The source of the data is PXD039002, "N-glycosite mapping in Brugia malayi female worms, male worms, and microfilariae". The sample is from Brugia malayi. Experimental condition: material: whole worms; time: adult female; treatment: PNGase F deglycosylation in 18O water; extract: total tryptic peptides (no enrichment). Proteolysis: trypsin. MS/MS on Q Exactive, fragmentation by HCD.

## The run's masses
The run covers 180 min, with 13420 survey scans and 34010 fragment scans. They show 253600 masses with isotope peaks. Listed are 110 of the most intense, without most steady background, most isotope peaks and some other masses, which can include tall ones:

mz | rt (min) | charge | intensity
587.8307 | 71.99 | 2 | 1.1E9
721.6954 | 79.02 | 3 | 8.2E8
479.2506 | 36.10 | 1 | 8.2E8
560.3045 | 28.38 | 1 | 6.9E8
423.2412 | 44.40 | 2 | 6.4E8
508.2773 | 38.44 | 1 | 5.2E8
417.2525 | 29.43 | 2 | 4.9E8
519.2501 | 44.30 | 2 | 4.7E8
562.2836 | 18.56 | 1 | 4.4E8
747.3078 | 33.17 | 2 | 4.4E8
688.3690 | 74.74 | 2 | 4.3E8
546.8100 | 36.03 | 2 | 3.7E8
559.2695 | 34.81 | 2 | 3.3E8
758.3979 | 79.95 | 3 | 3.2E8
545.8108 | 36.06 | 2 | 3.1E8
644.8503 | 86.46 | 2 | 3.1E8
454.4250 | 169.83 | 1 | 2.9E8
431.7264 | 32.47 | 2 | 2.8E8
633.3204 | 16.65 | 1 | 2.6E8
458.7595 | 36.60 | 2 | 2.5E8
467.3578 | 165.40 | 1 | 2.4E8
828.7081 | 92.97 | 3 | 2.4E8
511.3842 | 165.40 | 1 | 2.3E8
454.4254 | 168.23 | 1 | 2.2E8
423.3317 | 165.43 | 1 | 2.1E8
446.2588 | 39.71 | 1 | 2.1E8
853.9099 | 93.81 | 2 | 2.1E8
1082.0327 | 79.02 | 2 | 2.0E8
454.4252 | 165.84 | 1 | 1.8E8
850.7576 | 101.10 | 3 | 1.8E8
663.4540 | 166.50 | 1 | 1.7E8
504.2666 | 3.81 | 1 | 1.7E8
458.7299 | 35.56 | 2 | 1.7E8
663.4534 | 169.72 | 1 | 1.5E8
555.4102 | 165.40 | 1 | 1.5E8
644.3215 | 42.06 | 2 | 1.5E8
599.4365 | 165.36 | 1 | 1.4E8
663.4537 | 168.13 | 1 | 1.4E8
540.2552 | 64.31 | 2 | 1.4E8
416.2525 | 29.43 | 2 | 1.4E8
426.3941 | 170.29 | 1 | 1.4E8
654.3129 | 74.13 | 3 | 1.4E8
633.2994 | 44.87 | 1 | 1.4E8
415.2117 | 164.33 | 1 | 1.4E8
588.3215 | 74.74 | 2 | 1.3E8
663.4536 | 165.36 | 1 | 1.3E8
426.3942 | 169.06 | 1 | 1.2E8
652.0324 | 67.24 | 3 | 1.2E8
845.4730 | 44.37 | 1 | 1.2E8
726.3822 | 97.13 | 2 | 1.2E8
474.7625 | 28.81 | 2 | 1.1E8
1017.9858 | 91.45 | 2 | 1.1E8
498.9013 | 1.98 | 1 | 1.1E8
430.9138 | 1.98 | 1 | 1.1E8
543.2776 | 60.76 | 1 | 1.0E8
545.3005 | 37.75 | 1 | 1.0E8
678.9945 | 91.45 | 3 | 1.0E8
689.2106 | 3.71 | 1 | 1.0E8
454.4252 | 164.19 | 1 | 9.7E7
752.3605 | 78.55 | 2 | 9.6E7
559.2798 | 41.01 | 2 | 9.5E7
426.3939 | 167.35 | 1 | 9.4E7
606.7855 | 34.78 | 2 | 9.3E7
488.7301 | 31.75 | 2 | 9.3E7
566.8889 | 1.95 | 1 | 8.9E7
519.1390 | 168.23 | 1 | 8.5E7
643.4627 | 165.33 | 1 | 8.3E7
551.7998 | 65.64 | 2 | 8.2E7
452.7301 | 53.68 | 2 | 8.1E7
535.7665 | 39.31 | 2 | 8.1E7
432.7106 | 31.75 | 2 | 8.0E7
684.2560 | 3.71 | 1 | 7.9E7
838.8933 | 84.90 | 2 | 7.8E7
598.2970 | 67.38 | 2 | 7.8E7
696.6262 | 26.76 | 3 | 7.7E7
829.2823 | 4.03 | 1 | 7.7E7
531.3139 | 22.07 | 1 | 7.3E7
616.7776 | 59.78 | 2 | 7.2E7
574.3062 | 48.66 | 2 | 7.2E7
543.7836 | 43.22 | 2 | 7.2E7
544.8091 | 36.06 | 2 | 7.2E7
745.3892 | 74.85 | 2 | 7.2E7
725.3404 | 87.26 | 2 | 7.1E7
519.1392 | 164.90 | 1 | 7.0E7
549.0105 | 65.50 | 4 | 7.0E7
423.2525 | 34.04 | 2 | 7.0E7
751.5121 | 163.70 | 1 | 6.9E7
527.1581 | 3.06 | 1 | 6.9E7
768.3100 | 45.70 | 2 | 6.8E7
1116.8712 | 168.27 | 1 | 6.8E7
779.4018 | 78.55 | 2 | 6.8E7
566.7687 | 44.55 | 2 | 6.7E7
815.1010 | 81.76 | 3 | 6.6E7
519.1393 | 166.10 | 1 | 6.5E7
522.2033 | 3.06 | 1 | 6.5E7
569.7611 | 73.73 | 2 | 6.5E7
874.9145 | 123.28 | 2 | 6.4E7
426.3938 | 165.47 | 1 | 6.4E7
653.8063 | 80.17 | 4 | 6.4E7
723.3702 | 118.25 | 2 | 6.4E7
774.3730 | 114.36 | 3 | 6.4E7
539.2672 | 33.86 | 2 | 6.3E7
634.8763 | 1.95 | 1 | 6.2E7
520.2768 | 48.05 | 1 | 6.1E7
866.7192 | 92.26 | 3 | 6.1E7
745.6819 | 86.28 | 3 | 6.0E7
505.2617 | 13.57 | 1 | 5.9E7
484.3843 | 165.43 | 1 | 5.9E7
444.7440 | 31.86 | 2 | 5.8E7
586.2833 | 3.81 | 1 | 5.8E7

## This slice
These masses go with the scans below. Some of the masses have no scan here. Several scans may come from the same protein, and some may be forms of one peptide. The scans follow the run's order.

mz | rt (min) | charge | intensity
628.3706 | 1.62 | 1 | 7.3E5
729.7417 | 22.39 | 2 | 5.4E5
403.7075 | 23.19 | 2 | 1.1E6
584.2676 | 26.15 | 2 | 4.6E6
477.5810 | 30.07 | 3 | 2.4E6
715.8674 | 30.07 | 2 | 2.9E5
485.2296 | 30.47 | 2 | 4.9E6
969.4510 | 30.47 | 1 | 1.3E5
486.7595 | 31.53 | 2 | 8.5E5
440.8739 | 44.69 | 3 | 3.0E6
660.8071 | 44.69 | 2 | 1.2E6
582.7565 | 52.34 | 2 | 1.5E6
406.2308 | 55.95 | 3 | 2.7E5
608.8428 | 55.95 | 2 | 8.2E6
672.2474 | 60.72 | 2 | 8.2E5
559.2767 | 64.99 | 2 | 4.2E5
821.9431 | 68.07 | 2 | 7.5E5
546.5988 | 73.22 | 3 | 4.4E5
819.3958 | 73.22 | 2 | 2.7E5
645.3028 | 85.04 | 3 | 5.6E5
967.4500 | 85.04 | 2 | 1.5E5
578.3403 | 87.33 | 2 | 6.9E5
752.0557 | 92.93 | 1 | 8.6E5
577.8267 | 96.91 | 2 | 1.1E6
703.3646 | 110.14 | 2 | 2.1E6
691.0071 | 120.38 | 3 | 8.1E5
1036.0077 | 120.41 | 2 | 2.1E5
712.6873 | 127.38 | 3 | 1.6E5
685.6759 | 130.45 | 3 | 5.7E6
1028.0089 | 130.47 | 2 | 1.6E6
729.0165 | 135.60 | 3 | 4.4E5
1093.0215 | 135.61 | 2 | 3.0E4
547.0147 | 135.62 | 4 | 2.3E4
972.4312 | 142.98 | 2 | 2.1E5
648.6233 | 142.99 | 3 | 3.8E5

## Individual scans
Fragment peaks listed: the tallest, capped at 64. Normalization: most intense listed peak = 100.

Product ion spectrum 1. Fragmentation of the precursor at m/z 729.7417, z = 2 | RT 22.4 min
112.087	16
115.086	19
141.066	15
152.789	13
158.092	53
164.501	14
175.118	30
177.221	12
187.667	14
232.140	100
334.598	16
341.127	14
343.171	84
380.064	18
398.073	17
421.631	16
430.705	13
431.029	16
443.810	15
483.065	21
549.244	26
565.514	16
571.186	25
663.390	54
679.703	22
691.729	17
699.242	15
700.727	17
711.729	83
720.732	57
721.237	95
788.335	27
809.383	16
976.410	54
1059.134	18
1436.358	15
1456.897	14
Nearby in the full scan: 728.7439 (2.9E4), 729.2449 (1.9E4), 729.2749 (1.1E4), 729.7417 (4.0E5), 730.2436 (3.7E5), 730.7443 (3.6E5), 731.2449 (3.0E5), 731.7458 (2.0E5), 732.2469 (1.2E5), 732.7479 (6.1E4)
Proposed peptide: no peptide assigned

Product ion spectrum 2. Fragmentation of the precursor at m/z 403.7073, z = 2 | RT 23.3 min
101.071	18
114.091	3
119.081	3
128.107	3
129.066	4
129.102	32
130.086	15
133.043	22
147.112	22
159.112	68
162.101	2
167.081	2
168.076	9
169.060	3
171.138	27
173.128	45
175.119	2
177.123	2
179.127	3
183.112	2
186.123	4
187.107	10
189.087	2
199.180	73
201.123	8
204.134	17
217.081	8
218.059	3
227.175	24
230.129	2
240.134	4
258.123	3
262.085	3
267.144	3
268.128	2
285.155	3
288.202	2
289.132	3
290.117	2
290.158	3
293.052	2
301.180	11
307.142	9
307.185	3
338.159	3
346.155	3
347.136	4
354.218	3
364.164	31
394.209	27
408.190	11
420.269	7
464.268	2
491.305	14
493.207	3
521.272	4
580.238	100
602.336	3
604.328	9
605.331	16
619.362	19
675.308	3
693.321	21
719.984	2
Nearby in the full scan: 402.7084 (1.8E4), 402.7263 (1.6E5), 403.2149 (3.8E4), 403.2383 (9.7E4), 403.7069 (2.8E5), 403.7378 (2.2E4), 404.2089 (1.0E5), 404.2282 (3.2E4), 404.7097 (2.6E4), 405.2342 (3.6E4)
Proposed peptide: LIC(+57.02)TDGK
Match probability: 50%
Also possible: ISEAVC(+57.02)K, 10%; anything else, 40%
More than one peptide fits the precursor and some of the fragments.
From: RING-type domain-containing protein (Bm12276, A0A4E9FU92), if the peptide is right
Marked peaks (top candidate):
580.238: y5
199.180: a2
129.102: y1-H2O
227.175: b2
147.112: y1
133.043: immonium C(cam)
693.321: y6
204.134: y2
130.086: y1-NH3
187.107: y2-NH3
186.123: y2-H2O
675.308: y6-H2O
338.159: y6-H2O++

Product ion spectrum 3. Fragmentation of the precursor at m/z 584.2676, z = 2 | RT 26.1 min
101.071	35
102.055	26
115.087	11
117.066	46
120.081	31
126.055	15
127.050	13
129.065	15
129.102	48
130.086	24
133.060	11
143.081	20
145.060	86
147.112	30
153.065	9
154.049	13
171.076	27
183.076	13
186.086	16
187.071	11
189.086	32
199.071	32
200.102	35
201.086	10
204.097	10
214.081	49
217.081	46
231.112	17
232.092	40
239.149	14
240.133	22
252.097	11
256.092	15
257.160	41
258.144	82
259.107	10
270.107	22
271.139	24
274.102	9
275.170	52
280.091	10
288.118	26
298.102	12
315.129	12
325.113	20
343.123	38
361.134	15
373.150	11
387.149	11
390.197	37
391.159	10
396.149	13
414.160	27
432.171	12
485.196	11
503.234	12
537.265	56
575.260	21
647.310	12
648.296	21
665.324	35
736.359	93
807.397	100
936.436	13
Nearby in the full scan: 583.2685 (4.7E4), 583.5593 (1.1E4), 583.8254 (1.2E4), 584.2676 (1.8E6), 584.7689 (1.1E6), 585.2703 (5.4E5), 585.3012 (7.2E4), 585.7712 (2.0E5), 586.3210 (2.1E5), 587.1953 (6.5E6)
Proposed peptide: SGSEAAQFDQK
Match probability: 99%
From: Bm2632, isoform a (Bm1_40180, A0A0J9Y321)
Marked peaks:
807.397: y7
736.359: y6
145.060: b2
258.144: y2-NH3
537.265: y4
275.170: y2
214.081: b3-H2O
129.102: y1-H2O
217.081: SE internal
117.066: a2
257.160: y2-H2O
232.092: b3
343.123: b4-H2O
390.197: y3
665.324: y5
200.102: AQ internal
101.071: immonium Q
189.086: SE-CO internal
199.071: SE-H2O internal
120.081: immonium F
147.112: y1
414.160: b5-H2O
102.055: immonium E
288.118: SEA internal
130.086: y1-NH3
271.139: AAQ internal
270.107: SEA-H2O internal
575.260: prec-H2O++
648.296: y5-NH3
143.081: AA internal
361.134: b4
256.092: GSE-H2O internal
183.076: EA-H2O internal
127.050: b2-H2O
936.436: y8
647.310: y5-H2O
503.234: y9-H2O++
432.171: b5
485.196: b6-H2O
115.087: AA-CO internal
391.159: QFD internal
204.097: a3
201.086: EA internal
274.102: GSE internal

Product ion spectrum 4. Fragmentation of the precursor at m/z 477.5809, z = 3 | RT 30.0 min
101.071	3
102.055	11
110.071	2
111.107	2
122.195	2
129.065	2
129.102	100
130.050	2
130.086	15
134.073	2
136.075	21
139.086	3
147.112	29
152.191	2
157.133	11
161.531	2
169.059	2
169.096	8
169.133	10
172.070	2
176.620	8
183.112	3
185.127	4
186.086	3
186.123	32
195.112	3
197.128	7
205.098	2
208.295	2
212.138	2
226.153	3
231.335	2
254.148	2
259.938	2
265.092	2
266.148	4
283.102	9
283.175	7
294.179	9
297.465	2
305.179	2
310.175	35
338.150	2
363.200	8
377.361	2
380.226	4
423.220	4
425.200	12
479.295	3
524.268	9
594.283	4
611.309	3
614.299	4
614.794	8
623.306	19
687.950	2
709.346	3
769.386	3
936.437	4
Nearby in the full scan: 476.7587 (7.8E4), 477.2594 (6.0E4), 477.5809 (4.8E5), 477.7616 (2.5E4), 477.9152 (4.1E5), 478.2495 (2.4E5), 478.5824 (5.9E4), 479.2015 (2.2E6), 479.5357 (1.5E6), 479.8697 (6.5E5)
Proposed peptide: GKPPVENGQVDYK
Match probability: 99%
From: Bm2632, isoform a (Bm1_40180, A0A0J9Y321)
Marked peaks:
129.102: y1-H2O
310.175: y2
186.123: b2
147.112: y1
136.075: immonium Y
623.306: y11++
130.086: y1-NH3
425.200: y3
102.055: immonium E
169.133: PV-CO internal
294.179: PPV internal
524.268: y4
363.200: b4-NH3
169.096: b2-NH3
614.794: y11-NH3++
283.175: b3
197.128: PV internal
423.220: PPVE internal
614.299: y11-H2O++
380.226: b4
266.148: b3-NH3
594.283: PPVENG internal
226.153: KP internal
186.086: GQ internal
101.071: immonium Q
195.112: PP internal
479.295: b5
709.346: y6
172.070: NG internal

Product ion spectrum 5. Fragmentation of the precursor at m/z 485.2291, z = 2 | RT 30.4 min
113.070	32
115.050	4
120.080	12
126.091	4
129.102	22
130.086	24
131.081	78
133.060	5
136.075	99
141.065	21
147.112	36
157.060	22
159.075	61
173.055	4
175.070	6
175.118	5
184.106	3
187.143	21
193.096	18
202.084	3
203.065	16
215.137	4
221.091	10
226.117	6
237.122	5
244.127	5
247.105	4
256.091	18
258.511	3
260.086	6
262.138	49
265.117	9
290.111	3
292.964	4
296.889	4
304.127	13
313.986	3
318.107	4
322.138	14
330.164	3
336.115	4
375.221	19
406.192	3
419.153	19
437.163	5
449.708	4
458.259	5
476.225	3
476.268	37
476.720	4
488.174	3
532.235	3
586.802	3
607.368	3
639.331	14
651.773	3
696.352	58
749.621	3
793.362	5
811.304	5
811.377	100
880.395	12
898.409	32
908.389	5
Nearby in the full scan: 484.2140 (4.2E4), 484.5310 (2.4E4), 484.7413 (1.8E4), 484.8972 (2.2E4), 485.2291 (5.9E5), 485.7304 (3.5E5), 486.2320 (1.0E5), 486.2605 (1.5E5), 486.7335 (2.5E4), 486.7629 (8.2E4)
Proposed peptide: ASDGYTLDK
Match probability: 99%
From: V-type proton ATPase proteolipid subunit (Bm6434, A0A0K0JN52)
Marked peaks:
811.377: y7
136.075: immonium Y
131.081: a2
159.075: b2
696.352: y6
262.138: y2
476.268: y4
147.112: y1
898.409: y8
130.086: y1-NH3
129.102: y1-H2O
187.143: TL-CO internal
141.065: b2-H2O
375.221: y3
193.096: GY-CO internal
256.091: b3-H2O
203.065: SD internal
639.331: y5
322.138: GYT internal
304.127: GYT-H2O internal
880.395: y8-H2O
221.091: GY internal
265.117: YT internal
260.086: SDG internal
175.070: SD-CO internal
244.127: y2-H2O
437.163: DGYT internal
793.362: y7-H2O
458.259: y4-H2O
237.122: YT-CO internal
247.105: YT-H2O internal
336.115: DGY internal
215.137: TL internal
173.055: DG internal
449.708: y8++
406.192: y7++
330.164: TLD internal
476.225: prec-H2O++

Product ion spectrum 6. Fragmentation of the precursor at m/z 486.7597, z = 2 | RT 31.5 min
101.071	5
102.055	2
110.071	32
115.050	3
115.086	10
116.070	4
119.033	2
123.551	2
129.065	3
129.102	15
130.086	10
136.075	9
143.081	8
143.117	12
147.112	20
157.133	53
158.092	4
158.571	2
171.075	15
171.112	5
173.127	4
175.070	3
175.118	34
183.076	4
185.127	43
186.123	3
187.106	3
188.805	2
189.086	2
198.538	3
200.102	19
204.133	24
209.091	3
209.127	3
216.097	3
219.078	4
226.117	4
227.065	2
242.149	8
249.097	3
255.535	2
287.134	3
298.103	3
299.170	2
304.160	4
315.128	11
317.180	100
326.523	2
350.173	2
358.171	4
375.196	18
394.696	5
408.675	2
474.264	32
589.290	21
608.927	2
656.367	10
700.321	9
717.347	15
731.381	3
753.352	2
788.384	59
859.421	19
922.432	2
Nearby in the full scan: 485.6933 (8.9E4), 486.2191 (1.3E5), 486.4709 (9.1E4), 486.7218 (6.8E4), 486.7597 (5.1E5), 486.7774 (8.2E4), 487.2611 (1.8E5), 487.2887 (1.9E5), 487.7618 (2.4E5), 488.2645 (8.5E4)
Proposed peptide: unassigned

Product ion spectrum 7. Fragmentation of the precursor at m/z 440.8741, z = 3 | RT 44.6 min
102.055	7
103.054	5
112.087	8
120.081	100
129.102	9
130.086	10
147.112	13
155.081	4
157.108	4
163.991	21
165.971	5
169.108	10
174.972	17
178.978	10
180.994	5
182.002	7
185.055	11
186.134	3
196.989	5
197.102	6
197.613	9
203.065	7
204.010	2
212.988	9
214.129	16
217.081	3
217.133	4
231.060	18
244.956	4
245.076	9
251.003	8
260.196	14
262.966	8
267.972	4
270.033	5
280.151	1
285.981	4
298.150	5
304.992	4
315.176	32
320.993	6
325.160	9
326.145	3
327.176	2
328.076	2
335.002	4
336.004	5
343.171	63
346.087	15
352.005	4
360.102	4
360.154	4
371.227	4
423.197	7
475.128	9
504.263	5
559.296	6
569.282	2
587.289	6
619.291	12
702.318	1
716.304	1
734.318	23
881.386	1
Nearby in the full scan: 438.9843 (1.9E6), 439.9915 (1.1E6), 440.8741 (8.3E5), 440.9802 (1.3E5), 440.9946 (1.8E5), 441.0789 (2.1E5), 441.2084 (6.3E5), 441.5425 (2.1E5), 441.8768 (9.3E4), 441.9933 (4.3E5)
Proposed peptide: RGEPFDDDEIK
Match probability: 99%
From: Bm2632, isoform a (Bm1_40180, A0A0J9Y321)
Marked peaks:
120.081: immonium F
343.171: b3
315.176: a3
734.318: y6
231.060: DD internal
214.129: b2
346.087: DDD internal
260.196: y2
147.112: y1
619.291: y5
130.086: y1-NH3
475.128: DDDE internal
245.076: DE internal
325.160: b3-H2O
129.102: y1-H2O
112.087: immonium R-NH3
423.197: b4-NH3
102.055: immonium E
203.065: DD-CO internal
197.102: b2-NH3
559.296: a5
587.289: b5
504.263: y4
371.227: y3-H2O
360.102: DDE internal
360.154: PFD internal
217.081: DE-CO internal
326.145: b3-NH3
186.134: a2
569.282: b5-H2O
881.386: y7
716.304: y6-H2O
702.318: b6

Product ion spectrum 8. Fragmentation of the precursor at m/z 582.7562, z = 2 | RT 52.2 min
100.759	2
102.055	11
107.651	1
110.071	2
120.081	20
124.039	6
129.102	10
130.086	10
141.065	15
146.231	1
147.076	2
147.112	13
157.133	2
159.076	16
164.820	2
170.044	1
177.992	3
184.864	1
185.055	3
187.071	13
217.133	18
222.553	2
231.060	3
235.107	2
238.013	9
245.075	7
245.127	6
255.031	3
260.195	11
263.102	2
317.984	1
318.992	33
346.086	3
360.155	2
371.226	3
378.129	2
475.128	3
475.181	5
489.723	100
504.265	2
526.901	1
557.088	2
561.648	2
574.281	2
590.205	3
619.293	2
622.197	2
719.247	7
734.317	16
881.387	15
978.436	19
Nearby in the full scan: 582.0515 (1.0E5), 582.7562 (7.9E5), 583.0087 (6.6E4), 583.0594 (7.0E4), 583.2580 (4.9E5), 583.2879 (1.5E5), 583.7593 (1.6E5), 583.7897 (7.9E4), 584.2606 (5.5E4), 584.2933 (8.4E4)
Against scan 7, this peptide measures about 156.10 Da lighter. The peaks in common include that scan's y1, y2, y4, y5, y6 and y7. Shifted by that mass: scan 7's b3 to 187.071 (b2 here).
Proposed peptide: GEPFDDDEIK
Match probability: 99%
From: Bm2632, isoform a (Bm1_40180, A0A0J9Y321)
Marked peaks:
489.723: y8++
120.081: immonium F
978.436: y8
217.133: PF-CO internal
734.317: y6
159.076: a2
881.387: y7
147.112: y1
187.071: b2
260.195: y2
102.055: immonium E
130.086: y1-NH3
129.102: y1-H2O
719.247: PFDDDE internal
245.075: DE internal
245.127: PF internal
475.181: PFDD internal
346.086: DDD internal
590.205: PFDDD internal
231.060: DD internal
371.226: y3-H2O
475.128: DDDE internal
504.265: y4
378.129: FDD internal
360.155: PFD internal
263.102: FD internal
619.293: y5
235.107: FD-CO internal

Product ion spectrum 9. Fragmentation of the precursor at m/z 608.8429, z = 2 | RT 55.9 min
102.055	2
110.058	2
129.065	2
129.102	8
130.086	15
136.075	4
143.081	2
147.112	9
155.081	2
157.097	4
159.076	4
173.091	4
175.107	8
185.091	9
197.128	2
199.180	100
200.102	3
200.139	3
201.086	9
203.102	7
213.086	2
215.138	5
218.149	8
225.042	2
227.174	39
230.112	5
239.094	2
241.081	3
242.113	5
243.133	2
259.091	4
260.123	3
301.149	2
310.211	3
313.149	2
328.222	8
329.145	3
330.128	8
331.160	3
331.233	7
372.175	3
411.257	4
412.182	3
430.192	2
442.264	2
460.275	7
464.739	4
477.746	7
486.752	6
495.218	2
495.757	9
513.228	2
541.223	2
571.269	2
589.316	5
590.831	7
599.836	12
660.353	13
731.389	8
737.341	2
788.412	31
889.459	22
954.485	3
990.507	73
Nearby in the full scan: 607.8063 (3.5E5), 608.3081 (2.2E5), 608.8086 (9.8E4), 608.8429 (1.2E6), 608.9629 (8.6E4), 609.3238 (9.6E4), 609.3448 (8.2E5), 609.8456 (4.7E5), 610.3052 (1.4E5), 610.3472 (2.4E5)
Proposed peptide: LITTGAAEELAK
Match probability: 99%
From: Bm2632, isoform a (Bm1_40180, A0A0J9Y321)
Marked peaks:
199.180: a2
990.507: y10
227.174: b2
788.412: y8
889.459: y9
130.086: y1-NH3
660.353: y6
599.836: prec-H2O++
185.091: TT-H2O internal
147.112: y1
201.086: AE internal
495.757: y10++
218.149: y2
328.222: b3
731.389: y7
330.128: AEE internal
175.107: TT-CO internal
129.102: y1-H2O
460.275: y4
203.102: TT internal
331.233: y3
486.752: y10-H2O++
242.113: TTG-H2O internal
230.112: TGA internal
589.316: y5
215.138: IT internal
173.091: AE-CO internal
159.076: TG internal
411.257: b4-H2O
259.091: EE internal
331.160: TTGA internal
329.145: GAAE internal
260.123: TTG internal
200.102: GAA internal
241.081: EE-H2O internal
372.175: EEL internal
310.211: b3-H2O
200.139: y2-H2O
143.081: AA internal
301.149: TGAA internal
129.065: GA internal
442.264: y4-H2O
197.128: IT-H2O internal
102.055: immonium E
243.133: EL internal

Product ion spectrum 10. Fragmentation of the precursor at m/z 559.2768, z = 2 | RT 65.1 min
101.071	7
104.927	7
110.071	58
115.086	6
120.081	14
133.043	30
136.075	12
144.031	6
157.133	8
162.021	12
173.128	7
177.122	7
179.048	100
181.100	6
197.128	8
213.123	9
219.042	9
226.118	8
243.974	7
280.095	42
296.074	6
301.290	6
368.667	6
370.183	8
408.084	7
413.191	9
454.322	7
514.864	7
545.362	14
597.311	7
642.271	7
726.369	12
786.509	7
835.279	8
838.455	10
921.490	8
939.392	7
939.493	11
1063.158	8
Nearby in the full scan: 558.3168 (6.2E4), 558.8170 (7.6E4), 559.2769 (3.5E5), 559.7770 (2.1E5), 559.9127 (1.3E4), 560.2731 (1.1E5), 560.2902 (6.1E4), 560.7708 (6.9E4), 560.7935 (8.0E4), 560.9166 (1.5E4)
Proposed peptide: GFAHLAAGLTC(+57.02)
Match probability: 80%
Also possible: anything else, 20%
From: V-type proton ATPase proteolipid subunit (Bm6434, A0A0K0JN52), if the peptide is right
Marked peaks:
179.048: y1
110.071: immonium H
280.095: y2
133.043: immonium C(cam)
120.081: immonium F
939.493: b10
838.455: b9
413.191: b4
921.490: b10-H2O
597.311: b6

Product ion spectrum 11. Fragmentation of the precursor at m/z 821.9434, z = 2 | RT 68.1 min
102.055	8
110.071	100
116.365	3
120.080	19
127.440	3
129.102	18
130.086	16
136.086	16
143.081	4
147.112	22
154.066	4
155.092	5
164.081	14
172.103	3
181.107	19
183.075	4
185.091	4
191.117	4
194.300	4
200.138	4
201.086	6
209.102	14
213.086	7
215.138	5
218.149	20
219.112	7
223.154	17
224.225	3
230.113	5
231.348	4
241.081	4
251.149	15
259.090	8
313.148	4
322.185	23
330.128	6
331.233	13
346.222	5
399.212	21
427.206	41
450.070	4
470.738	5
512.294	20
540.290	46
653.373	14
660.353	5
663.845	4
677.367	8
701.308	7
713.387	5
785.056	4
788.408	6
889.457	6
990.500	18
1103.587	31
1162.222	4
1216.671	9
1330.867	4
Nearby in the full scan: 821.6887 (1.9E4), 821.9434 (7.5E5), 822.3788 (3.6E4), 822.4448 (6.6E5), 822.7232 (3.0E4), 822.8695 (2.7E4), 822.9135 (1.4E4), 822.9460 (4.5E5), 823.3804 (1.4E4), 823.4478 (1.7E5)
Compared with scan 9, this peptide measures about 426.20 Da heavier. Shared peaks include scan 9's y1, y2, y3, y6, y8, y9 and y10. Moved by the same mass: that scan's b2 to 653.373 (b6 here).
Proposed peptide: AFAHLITTGAAEELAK
Match probability: 99%
From: Bm2632, isoform a (Bm1_40180, A0A0J9Y321)
Marked peaks:
110.071: immonium H
540.290: b5
427.206: b4
1103.587: y11
322.185: AHL internal
147.112: y1
399.212: a4
512.294: a5
218.149: y2
120.080: immonium F
181.107: AH-CO internal
990.500: y10
129.102: y1-H2O
223.154: HL-CO internal
130.086: y1-NH3
251.149: HL internal
209.102: AH internal
653.373: b6
331.233: y3
1216.671: y12
259.090: EE internal
677.367: y13++
102.055: immonium E
219.112: b2
889.457: y9
788.408: y8
330.128: AEE internal
201.086: AE internal
230.113: TGA internal
215.138: IT internal
660.353: y6
200.138: y2-H2O
191.117: a2
143.081: AA internal
183.075: AE-H2O internal
241.081: EE-H2O internal

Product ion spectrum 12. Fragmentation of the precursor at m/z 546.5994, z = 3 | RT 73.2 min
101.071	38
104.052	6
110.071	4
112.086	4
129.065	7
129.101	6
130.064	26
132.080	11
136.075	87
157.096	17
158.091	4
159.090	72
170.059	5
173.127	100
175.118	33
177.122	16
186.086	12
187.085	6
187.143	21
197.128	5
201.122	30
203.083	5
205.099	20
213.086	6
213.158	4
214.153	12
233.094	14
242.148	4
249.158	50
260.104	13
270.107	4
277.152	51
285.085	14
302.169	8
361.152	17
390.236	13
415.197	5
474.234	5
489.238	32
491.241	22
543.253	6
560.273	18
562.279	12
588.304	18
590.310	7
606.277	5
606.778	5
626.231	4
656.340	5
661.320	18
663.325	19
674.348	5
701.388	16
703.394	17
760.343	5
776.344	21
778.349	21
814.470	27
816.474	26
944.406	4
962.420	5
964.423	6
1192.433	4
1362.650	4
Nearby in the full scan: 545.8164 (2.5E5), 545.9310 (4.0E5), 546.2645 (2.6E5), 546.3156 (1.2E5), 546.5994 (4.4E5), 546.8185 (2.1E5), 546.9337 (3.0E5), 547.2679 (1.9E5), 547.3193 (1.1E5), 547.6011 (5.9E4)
Proposed peptide: TVTMQIWDTAGQER with an M+2 precursor
Match probability: 99%
From: BMA-RAB-7, isoform c (Bma-rab-7, A0A1P6BLP4)
Marked peaks:
173.127: a2
159.090: immonium W
101.071: immonium Q
175.118: y1
489.238: y4
201.122: b2
776.344: y7
560.273: y5
661.320: y6
361.152: TMQ internal
302.169: b3
104.052: immonium M
543.253: b5-H2O
674.348: b6
656.340: b6-H2O
415.197: b4-H2O
474.234: TMQI internal
962.420: y8
944.406: y8-H2O
158.091: y1-NH3
112.086: immonium R-NH3

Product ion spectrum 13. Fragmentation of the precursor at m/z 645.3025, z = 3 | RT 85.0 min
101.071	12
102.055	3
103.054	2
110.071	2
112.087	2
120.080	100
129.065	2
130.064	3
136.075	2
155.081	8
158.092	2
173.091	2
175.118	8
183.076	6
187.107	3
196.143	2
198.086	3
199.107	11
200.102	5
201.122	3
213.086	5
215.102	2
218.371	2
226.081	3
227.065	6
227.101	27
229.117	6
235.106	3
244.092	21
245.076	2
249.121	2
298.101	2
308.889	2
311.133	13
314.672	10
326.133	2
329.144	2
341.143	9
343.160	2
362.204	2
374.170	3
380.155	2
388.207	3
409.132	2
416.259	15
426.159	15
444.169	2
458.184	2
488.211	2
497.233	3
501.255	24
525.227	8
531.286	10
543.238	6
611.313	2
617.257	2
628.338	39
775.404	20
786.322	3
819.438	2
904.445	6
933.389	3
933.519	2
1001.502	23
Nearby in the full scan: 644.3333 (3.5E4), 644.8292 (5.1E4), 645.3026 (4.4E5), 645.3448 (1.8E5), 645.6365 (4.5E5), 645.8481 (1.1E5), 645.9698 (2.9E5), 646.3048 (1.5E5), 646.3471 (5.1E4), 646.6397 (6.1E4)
Proposed peptide: EAQDVQDFPEFPDQIR
Match probability: 99%
From: BMA-RAB-7, isoform c (Bma-rab-7, A0A1P6BLP4)
Marked peaks:
120.080: immonium F
628.338: y5
227.101: PE internal
501.255: y8++
1001.502: y8
244.092: QD internal
775.404: y6
416.259: y3
426.159: b4-H2O
311.133: b3-H2O
101.071: immonium Q
199.107: PE-CO internal
314.672: y5++
531.286: y4
341.143: PDQ internal
175.118: y1
525.227: b5-H2O
183.076: b2-H2O
904.445: y7
543.238: b5
200.102: AQ internal
213.086: PD internal
388.207: y6++
187.107: DV-CO internal
933.389: b8
102.055: a1
786.322: b7
374.170: FPE internal
173.091: a2
611.313: y5-NH3
488.211: QDFP internal
158.092: y1-NH3
112.087: immonium R-NH3
458.184: DVQD internal
329.144: b3
444.169: b4
343.160: QDV internal
215.102: DV internal

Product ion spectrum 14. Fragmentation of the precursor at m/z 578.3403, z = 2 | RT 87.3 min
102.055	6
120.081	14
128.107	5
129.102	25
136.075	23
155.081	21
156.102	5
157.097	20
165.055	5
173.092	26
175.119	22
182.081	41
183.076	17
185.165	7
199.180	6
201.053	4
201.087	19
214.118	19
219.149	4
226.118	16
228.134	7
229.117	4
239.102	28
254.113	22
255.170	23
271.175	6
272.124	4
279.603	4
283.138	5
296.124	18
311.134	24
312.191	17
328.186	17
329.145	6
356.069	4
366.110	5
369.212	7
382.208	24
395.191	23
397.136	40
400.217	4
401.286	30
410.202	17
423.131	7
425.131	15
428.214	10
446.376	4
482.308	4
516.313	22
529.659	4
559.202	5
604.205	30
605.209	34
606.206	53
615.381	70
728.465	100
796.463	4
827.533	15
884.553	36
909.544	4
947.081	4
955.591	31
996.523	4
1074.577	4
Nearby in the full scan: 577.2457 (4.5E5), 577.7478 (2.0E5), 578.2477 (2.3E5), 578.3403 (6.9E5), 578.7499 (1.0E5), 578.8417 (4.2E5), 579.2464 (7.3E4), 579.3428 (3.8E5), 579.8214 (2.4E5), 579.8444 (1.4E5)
Proposed peptide: EAAGVIVDLIR
Match probability: 99%
From: RuvB-like helicase (Bma-ruvb-1, A0A1P6BMC2)
Marked peaks:
728.465: y6
615.381: y5
884.553: y8
955.591: y9
401.286: y3
173.092: a2
129.102: GV-CO internal
311.134: b4-H2O
175.119: y1
254.113: b3-H2O
516.313: y4
157.097: GV internal
201.087: b2
183.076: b2-H2O
410.202: b5-H2O
328.186: IVD internal
827.533: y7
428.214: b5
228.134: AGV internal
329.145: b4
102.055: a1
271.175: y2-NH3
400.217: a5
272.124: b3
229.117: DL internal

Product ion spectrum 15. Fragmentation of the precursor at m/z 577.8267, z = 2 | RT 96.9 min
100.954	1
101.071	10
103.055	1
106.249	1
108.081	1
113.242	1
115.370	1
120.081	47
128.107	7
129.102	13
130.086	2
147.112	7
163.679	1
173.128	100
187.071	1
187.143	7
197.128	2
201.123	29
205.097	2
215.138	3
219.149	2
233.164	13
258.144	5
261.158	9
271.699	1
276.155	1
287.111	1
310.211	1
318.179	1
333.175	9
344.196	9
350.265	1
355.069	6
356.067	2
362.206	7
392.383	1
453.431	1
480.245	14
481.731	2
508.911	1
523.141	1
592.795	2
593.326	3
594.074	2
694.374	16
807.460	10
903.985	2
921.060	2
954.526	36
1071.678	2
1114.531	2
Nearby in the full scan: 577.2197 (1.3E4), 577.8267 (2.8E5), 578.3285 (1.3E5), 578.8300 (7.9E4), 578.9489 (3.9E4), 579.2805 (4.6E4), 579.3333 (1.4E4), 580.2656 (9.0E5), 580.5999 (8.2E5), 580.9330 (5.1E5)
Proposed peptide: TVFLTLFGEK
Match probability: 99%
From: Bm2632, isoform a (Bm1_40180, A0A0J9Y321)
Marked peaks:
173.128: a2
120.081: immonium F
954.526: y8
201.123: b2
694.374: y6
480.245: y4
129.102: y1-H2O
233.164: FL-CO internal
807.460: y7
344.196: FLT-H2O internal
333.175: y3
261.158: FL internal
187.143: LT-CO internal
362.206: FLT internal
147.112: y1
258.144: y2-H2O
593.326: y5
215.138: LT internal
205.097: FG internal
197.128: LT-H2O internal
130.086: y1-NH3
276.155: y2
318.179: LFG internal
187.071: GE internal

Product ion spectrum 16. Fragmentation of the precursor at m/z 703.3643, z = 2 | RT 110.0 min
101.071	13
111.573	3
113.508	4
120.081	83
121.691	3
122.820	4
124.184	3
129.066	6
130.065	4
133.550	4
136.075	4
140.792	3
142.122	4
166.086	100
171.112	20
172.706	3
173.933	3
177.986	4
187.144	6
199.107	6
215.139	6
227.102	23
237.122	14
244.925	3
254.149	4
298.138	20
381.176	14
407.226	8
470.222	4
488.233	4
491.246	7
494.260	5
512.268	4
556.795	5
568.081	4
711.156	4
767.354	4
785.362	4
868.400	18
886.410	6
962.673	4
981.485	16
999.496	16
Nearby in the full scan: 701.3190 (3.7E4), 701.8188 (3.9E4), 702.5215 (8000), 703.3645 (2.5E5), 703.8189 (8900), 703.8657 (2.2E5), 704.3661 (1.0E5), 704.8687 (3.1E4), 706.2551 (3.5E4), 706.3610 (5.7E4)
Proposed peptide: LTGTDPEATIIGAF
Match probability: 99%
From: Bm2632, isoform a (Bm1_40180, A0A0J9Y321)
Marked peaks:
166.086: y1
120.081: immonium F
227.102: PE internal
298.138: PEA internal
171.112: IG internal
868.400: b9-H2O
981.485: b10-H2O
999.496: b10
237.122: y2
101.071: GA-CO internal
407.226: y4
886.410: b9
187.144: a2
129.066: GA internal
215.139: b2
199.107: PE-CO internal
512.268: PEATI internal
785.362: b8
488.233: b5
767.354: b8-H2O
254.149: b3-H2O
470.222: b5-H2O

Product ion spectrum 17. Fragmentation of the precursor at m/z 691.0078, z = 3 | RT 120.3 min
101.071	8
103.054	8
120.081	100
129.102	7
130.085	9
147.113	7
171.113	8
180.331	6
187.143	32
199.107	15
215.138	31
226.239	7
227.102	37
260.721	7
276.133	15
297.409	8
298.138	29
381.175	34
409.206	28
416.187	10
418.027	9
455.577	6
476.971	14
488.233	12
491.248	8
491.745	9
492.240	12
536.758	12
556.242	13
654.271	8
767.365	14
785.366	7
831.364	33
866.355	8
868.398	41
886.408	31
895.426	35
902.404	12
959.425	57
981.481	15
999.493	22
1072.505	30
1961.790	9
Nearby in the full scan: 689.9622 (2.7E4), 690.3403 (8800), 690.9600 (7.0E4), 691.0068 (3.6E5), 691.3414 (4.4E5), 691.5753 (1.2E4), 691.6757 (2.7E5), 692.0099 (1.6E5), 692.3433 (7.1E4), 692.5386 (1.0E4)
Against scan 16, this peptide measures about 665.29 Da heavier. The peaks in common include that scan's b2, b5, b8, b9 and b10. Moved by the same mass: that scan's y1 to 831.364 (y6 here), y2 to 902.404 (y7 here), y4 to 1072.505 (y9 here).
Proposed peptide: LTGTDPEATIIGAFQM(+15.99)FDK
Match probability: 99%
From: Bm2632, isoform a (Bm1_40180, A0A0J9Y321)
Marked peaks:
120.081: immonium F
959.425: y8
868.398: b9-H2O
227.102: PE internal
895.426: y8-CH4SO
831.364: y6
187.143: a2
886.408: b9
215.138: b2
1072.505: y9
298.138: PEA internal
409.206: y3
999.493: b10
199.107: PE-CO internal
276.133: FQ internal
981.481: b10-H2O
767.365: y6-CH4SO
556.242: y4
536.758: y9++
488.233: b5
902.404: y7
492.240: y4-CH4SO
416.187: y6++
130.085: y1-NH3
101.071: immonium Q
171.113: IG internal
147.113: y1
129.102: y1-H2O
785.366: b8

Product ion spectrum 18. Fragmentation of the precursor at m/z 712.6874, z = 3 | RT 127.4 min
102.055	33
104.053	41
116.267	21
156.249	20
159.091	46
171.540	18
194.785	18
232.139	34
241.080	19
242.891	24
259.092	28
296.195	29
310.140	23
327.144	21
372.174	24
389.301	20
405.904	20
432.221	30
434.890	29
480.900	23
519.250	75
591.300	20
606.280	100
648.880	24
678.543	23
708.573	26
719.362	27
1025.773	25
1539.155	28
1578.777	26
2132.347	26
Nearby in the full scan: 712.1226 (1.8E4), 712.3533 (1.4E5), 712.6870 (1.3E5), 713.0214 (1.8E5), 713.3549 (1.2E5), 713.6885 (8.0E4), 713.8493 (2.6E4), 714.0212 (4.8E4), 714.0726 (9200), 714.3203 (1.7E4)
Proposed peptide: VTLWNLTQAMEEISSAEGR with an M+1 precursor
Match probability: 90%
From: Glutamate-rich WD repeat-containing protein 1 (Bm13693, A0A1I9G134)
Marked peaks:
606.280: y6
519.250: y5
159.091: immonium W
104.053: immonium M
232.139: y2
102.055: immonium E
432.221: y4
296.195: b3-H2O
259.092: EE internal
719.362: y7
372.174: EEI internal
241.080: EE-H2O internal

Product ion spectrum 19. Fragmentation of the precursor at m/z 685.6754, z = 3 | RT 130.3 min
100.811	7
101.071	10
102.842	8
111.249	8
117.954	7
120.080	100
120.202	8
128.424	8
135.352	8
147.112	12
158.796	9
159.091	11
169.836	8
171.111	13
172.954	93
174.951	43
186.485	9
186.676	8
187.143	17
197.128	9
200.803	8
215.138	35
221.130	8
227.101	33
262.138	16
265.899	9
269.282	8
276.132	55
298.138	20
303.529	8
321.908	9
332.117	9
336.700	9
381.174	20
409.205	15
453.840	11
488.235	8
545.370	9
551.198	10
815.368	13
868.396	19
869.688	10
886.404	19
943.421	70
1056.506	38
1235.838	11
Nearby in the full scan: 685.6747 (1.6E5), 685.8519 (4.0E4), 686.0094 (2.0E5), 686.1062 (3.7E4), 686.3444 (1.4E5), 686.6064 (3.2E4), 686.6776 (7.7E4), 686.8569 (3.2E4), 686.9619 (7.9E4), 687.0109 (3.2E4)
Against scan 17, the neutral mass is about 16.00 Da lighter. Shared peaks include that scan's b2, b5, b9, y1 and y3. Moved by the same mass: that scan's y6 to 815.368, y8 to 943.421, y9 to 1056.506.
Proposed peptide: LTGTDPEATIIGAFQMFDK
Match probability: 99%
From: Bm2632, isoform a (Bm1_40180, A0A0J9Y321)
Marked peaks:
120.080: immonium F
943.421: y8
276.132: FQ internal
1056.506: y9
215.138: b2
227.101: PE internal
298.138: PEA internal
868.396: b9-H2O
886.404: b9
187.143: a2
262.138: y2
409.205: y3
171.111: IG internal
815.368: y6
147.112: y1
101.071: immonium Q
197.128: b2-H2O
488.235: b5

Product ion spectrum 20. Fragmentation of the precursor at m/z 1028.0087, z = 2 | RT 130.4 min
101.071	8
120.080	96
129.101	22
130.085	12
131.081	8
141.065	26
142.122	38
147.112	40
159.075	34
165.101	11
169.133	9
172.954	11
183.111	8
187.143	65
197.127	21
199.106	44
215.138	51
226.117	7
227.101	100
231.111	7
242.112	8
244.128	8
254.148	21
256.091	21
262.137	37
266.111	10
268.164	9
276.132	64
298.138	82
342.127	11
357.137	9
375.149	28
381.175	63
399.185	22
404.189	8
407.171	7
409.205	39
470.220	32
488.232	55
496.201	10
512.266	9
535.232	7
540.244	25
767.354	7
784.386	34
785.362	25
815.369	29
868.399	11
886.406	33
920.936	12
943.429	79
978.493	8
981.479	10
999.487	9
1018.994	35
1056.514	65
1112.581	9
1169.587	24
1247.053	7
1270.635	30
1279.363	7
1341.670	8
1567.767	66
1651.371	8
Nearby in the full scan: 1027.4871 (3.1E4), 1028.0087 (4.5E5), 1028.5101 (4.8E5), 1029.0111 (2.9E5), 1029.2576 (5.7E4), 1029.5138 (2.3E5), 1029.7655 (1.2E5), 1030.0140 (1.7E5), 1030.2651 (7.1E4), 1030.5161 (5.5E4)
Same neutral mass as scan 19, in a different charge state and at about the same time. The peaks in common include that scan's b5, b9, y1, y2, y3, y6, y8 and y9.
Proposed peptide: LTGTDPEATIIGAFQMFDK
Match probability: 99%
From: Bm2632, isoform a (Bm1_40180, A0A0J9Y321)
Marked peaks:
227.101: PE internal
120.080: immonium F
298.138: PEA internal
943.429: y8
1567.767: y14
187.143: a2
1056.514: y9
276.132: FQ internal
488.232: b5
215.138: b2
199.106: PE-CO internal
147.112: y1
409.205: y3
262.137: y2
1018.994: prec-H2O++
784.386: y14++
159.075: TG internal
886.406: b9
470.220: b5-H2O
1270.635: y11
815.369: y6
375.149: TGTD internal
141.065: TG-H2O internal
785.362: b8
540.244: y4
1169.587: b12
399.185: PEAT internal
129.101: y1-H2O
197.127: b2-H2O
254.148: b3-H2O
920.936: y17++
130.085: y1-NH3
342.127: DPE internal
868.399: b9-H2O
981.479: b10-H2O
512.266: PEATI internal
999.487: b10
1112.581: b11
101.071: immonium Q
1341.670: y12
131.081: TG-CO internal
404.189: GAFQ internal
244.128: y2-H2O
767.354: b8-H2O
407.171: FQM internal

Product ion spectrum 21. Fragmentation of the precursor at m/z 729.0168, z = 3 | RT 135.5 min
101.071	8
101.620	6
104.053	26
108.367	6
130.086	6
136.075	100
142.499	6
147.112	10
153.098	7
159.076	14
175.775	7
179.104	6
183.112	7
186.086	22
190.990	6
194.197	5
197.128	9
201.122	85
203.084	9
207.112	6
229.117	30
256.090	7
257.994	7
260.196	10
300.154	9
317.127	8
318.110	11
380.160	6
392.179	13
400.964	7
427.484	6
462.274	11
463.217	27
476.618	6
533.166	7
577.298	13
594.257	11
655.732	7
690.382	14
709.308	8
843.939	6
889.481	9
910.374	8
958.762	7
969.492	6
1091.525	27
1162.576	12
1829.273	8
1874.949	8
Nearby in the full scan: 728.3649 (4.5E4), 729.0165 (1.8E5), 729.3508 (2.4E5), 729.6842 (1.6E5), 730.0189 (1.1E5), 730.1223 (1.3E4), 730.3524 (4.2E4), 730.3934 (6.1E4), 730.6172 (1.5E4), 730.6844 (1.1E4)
Proposed peptide: DLYAMMGQIASDAQIDAMIK
Match probability: 99%
From: Bm2632, isoform a (Bm1_40180, A0A0J9Y321)
Marked peaks:
136.075: immonium Y
201.122: a2
229.117: b2
463.217: b4
1091.525: y10
104.053: immonium M
186.086: GQ internal
159.076: AS internal
690.382: y6
577.298: y5
392.179: b3
1162.576: y11
318.110: DAM internal
462.274: y4
594.257: b5
147.112: y1
260.196: y2
203.084: AM internal
300.154: IDA internal
889.481: y8
910.374: b8
317.127: MGQ internal
101.071: immonium Q
130.086: y1-NH3

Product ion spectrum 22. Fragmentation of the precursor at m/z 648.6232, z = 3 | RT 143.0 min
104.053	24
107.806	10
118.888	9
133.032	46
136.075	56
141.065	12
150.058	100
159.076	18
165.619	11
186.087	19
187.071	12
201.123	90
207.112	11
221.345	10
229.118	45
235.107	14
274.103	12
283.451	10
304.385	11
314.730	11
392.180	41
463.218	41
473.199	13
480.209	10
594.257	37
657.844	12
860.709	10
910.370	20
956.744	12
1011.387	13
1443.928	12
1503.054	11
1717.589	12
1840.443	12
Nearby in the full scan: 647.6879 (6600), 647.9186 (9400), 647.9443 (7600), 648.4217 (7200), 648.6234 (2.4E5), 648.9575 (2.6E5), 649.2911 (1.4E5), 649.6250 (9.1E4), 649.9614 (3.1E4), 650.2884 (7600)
Against scan 21, the neutral mass is about 241.18 Da lighter. Recurring here: that scan's b2, b3, b4, b5 and b8.
Proposed peptide: DLYAMMGQIASDAQIDAM
Match probability: 90%
From: Bm2632, isoform a (Bm1_40180, A0A0J9Y321)
Marked peaks:
150.058: y1
201.123: a2
136.075: immonium Y
229.118: b2
463.218: b4
392.180: b3
594.257: b5
104.053: immonium M
910.370: b8
186.087: GQ internal
159.076: AS internal
235.107: YA internal
141.065: AS-H2O internal
187.071: DA internal
274.103: ASD internal
207.112: YA-CO internal

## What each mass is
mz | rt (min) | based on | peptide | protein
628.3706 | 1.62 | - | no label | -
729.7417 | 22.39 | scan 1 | no label | -
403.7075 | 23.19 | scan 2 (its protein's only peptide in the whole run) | LIC(+57.02)TDGK (only a guess) | RING-type domain-containing protein (A0A4E9FU92), if the peptide is right (rests on one peptide)
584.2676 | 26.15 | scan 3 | SGSEAAQFDQK | Bm2632, isoform a (A0A0J9Y321)
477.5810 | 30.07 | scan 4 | GKPPVENGQVDYK | Bm2632, isoform a (A0A0J9Y321)
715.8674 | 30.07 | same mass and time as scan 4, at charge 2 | GKPPVENGQVDYK | Bm2632, isoform a (A0A0J9Y321)
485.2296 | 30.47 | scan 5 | ASDGYTLDK | V-type proton ATPase proteolipid subunit (A0A0K0JN52)
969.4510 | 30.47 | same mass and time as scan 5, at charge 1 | ASDGYTLDK | V-type proton ATPase proteolipid subunit (A0A0K0JN52)
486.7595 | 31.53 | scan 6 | no label | -
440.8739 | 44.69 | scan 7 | RGEPFDDDEIK | Bm2632, isoform a (A0A0J9Y321)
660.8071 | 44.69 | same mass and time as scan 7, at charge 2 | RGEPFDDDEIK | Bm2632, isoform a (A0A0J9Y321)
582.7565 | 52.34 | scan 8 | GEPFDDDEIK | Bm2632, isoform a (A0A0J9Y321)
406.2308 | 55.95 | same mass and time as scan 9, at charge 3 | LITTGAAEELAK | Bm2632, isoform a (A0A0J9Y321)
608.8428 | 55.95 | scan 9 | LITTGAAEELAK | Bm2632, isoform a (A0A0J9Y321)
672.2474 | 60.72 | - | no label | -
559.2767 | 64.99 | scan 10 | GFAHLAAGLTC(+57.02) (uncertain) | V-type proton ATPase proteolipid subunit (A0A0K0JN52), if the peptide is right
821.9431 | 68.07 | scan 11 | AFAHLITTGAAEELAK | Bm2632, isoform a (A0A0J9Y321)
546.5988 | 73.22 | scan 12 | TVTMQIWDTAGQER with an M+2 precursor | Bma-rab-7
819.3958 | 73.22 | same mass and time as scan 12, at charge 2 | TVTMQIWDTAGQER with an M+2 precursor | Bma-rab-7
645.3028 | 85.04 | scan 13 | EAQDVQDFPEFPDQIR | Bma-rab-7
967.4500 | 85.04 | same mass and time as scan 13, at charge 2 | EAQDVQDFPEFPDQIR | Bma-rab-7
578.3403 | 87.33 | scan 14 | EAAGVIVDLIR | Bma-ruvb-1
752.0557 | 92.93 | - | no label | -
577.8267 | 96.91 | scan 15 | TVFLTLFGEK | Bm2632, isoform a (A0A0J9Y321)
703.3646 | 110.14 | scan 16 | LTGTDPEATIIGAF | Bm2632, isoform a (A0A0J9Y321)
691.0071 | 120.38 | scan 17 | LTGTDPEATIIGAFQM(+15.99)FDK | Bm2632, isoform a (A0A0J9Y321)
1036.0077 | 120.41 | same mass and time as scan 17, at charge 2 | LTGTDPEATIIGAFQM(+15.99)FDK | Bm2632, isoform a (A0A0J9Y321)
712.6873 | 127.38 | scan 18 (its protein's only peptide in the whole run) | VTLWNLTQAMEEISSAEGR with an M+1 precursor | Glutamate-rich WD repeat-containing protein 1 (A0A1I9G134) (rests on one peptide)
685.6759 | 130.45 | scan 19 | LTGTDPEATIIGAFQMFDK | Bm2632, isoform a (A0A0J9Y321)
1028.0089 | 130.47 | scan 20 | LTGTDPEATIIGAFQMFDK | Bm2632, isoform a (A0A0J9Y321)
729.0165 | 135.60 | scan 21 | DLYAMMGQIASDAQIDAMIK | Bm2632, isoform a (A0A0J9Y321)
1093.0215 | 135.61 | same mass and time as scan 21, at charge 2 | DLYAMMGQIASDAQIDAMIK | Bm2632, isoform a (A0A0J9Y321)
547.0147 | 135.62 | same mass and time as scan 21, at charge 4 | DLYAMMGQIASDAQIDAMIK | Bm2632, isoform a (A0A0J9Y321)
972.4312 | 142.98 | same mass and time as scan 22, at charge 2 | DLYAMMGQIASDAQIDAM | Bm2632, isoform a (A0A0J9Y321)
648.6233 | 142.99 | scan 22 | DLYAMMGQIASDAQIDAM | Bm2632, isoform a (A0A0J9Y321)

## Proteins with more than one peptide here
- Scans 3, 4, 7, 8, 9, 11, 15, 16, 17, 19, 20, 21 and 22: 11 peptides of Bm2632, isoform a (Bm1_40180, A0A0J9Y321). These scans cover residues 14-24, 51-70, 79-107, 126-136 and 141-169 of its 170 residues.
- Scans 12 and 13: 2 peptides of BMA-RAB-7, isoform c (Bma-rab-7, A0A1P6BLP4). These scans cover residues 60-73 and 182-197 of its 212 residues.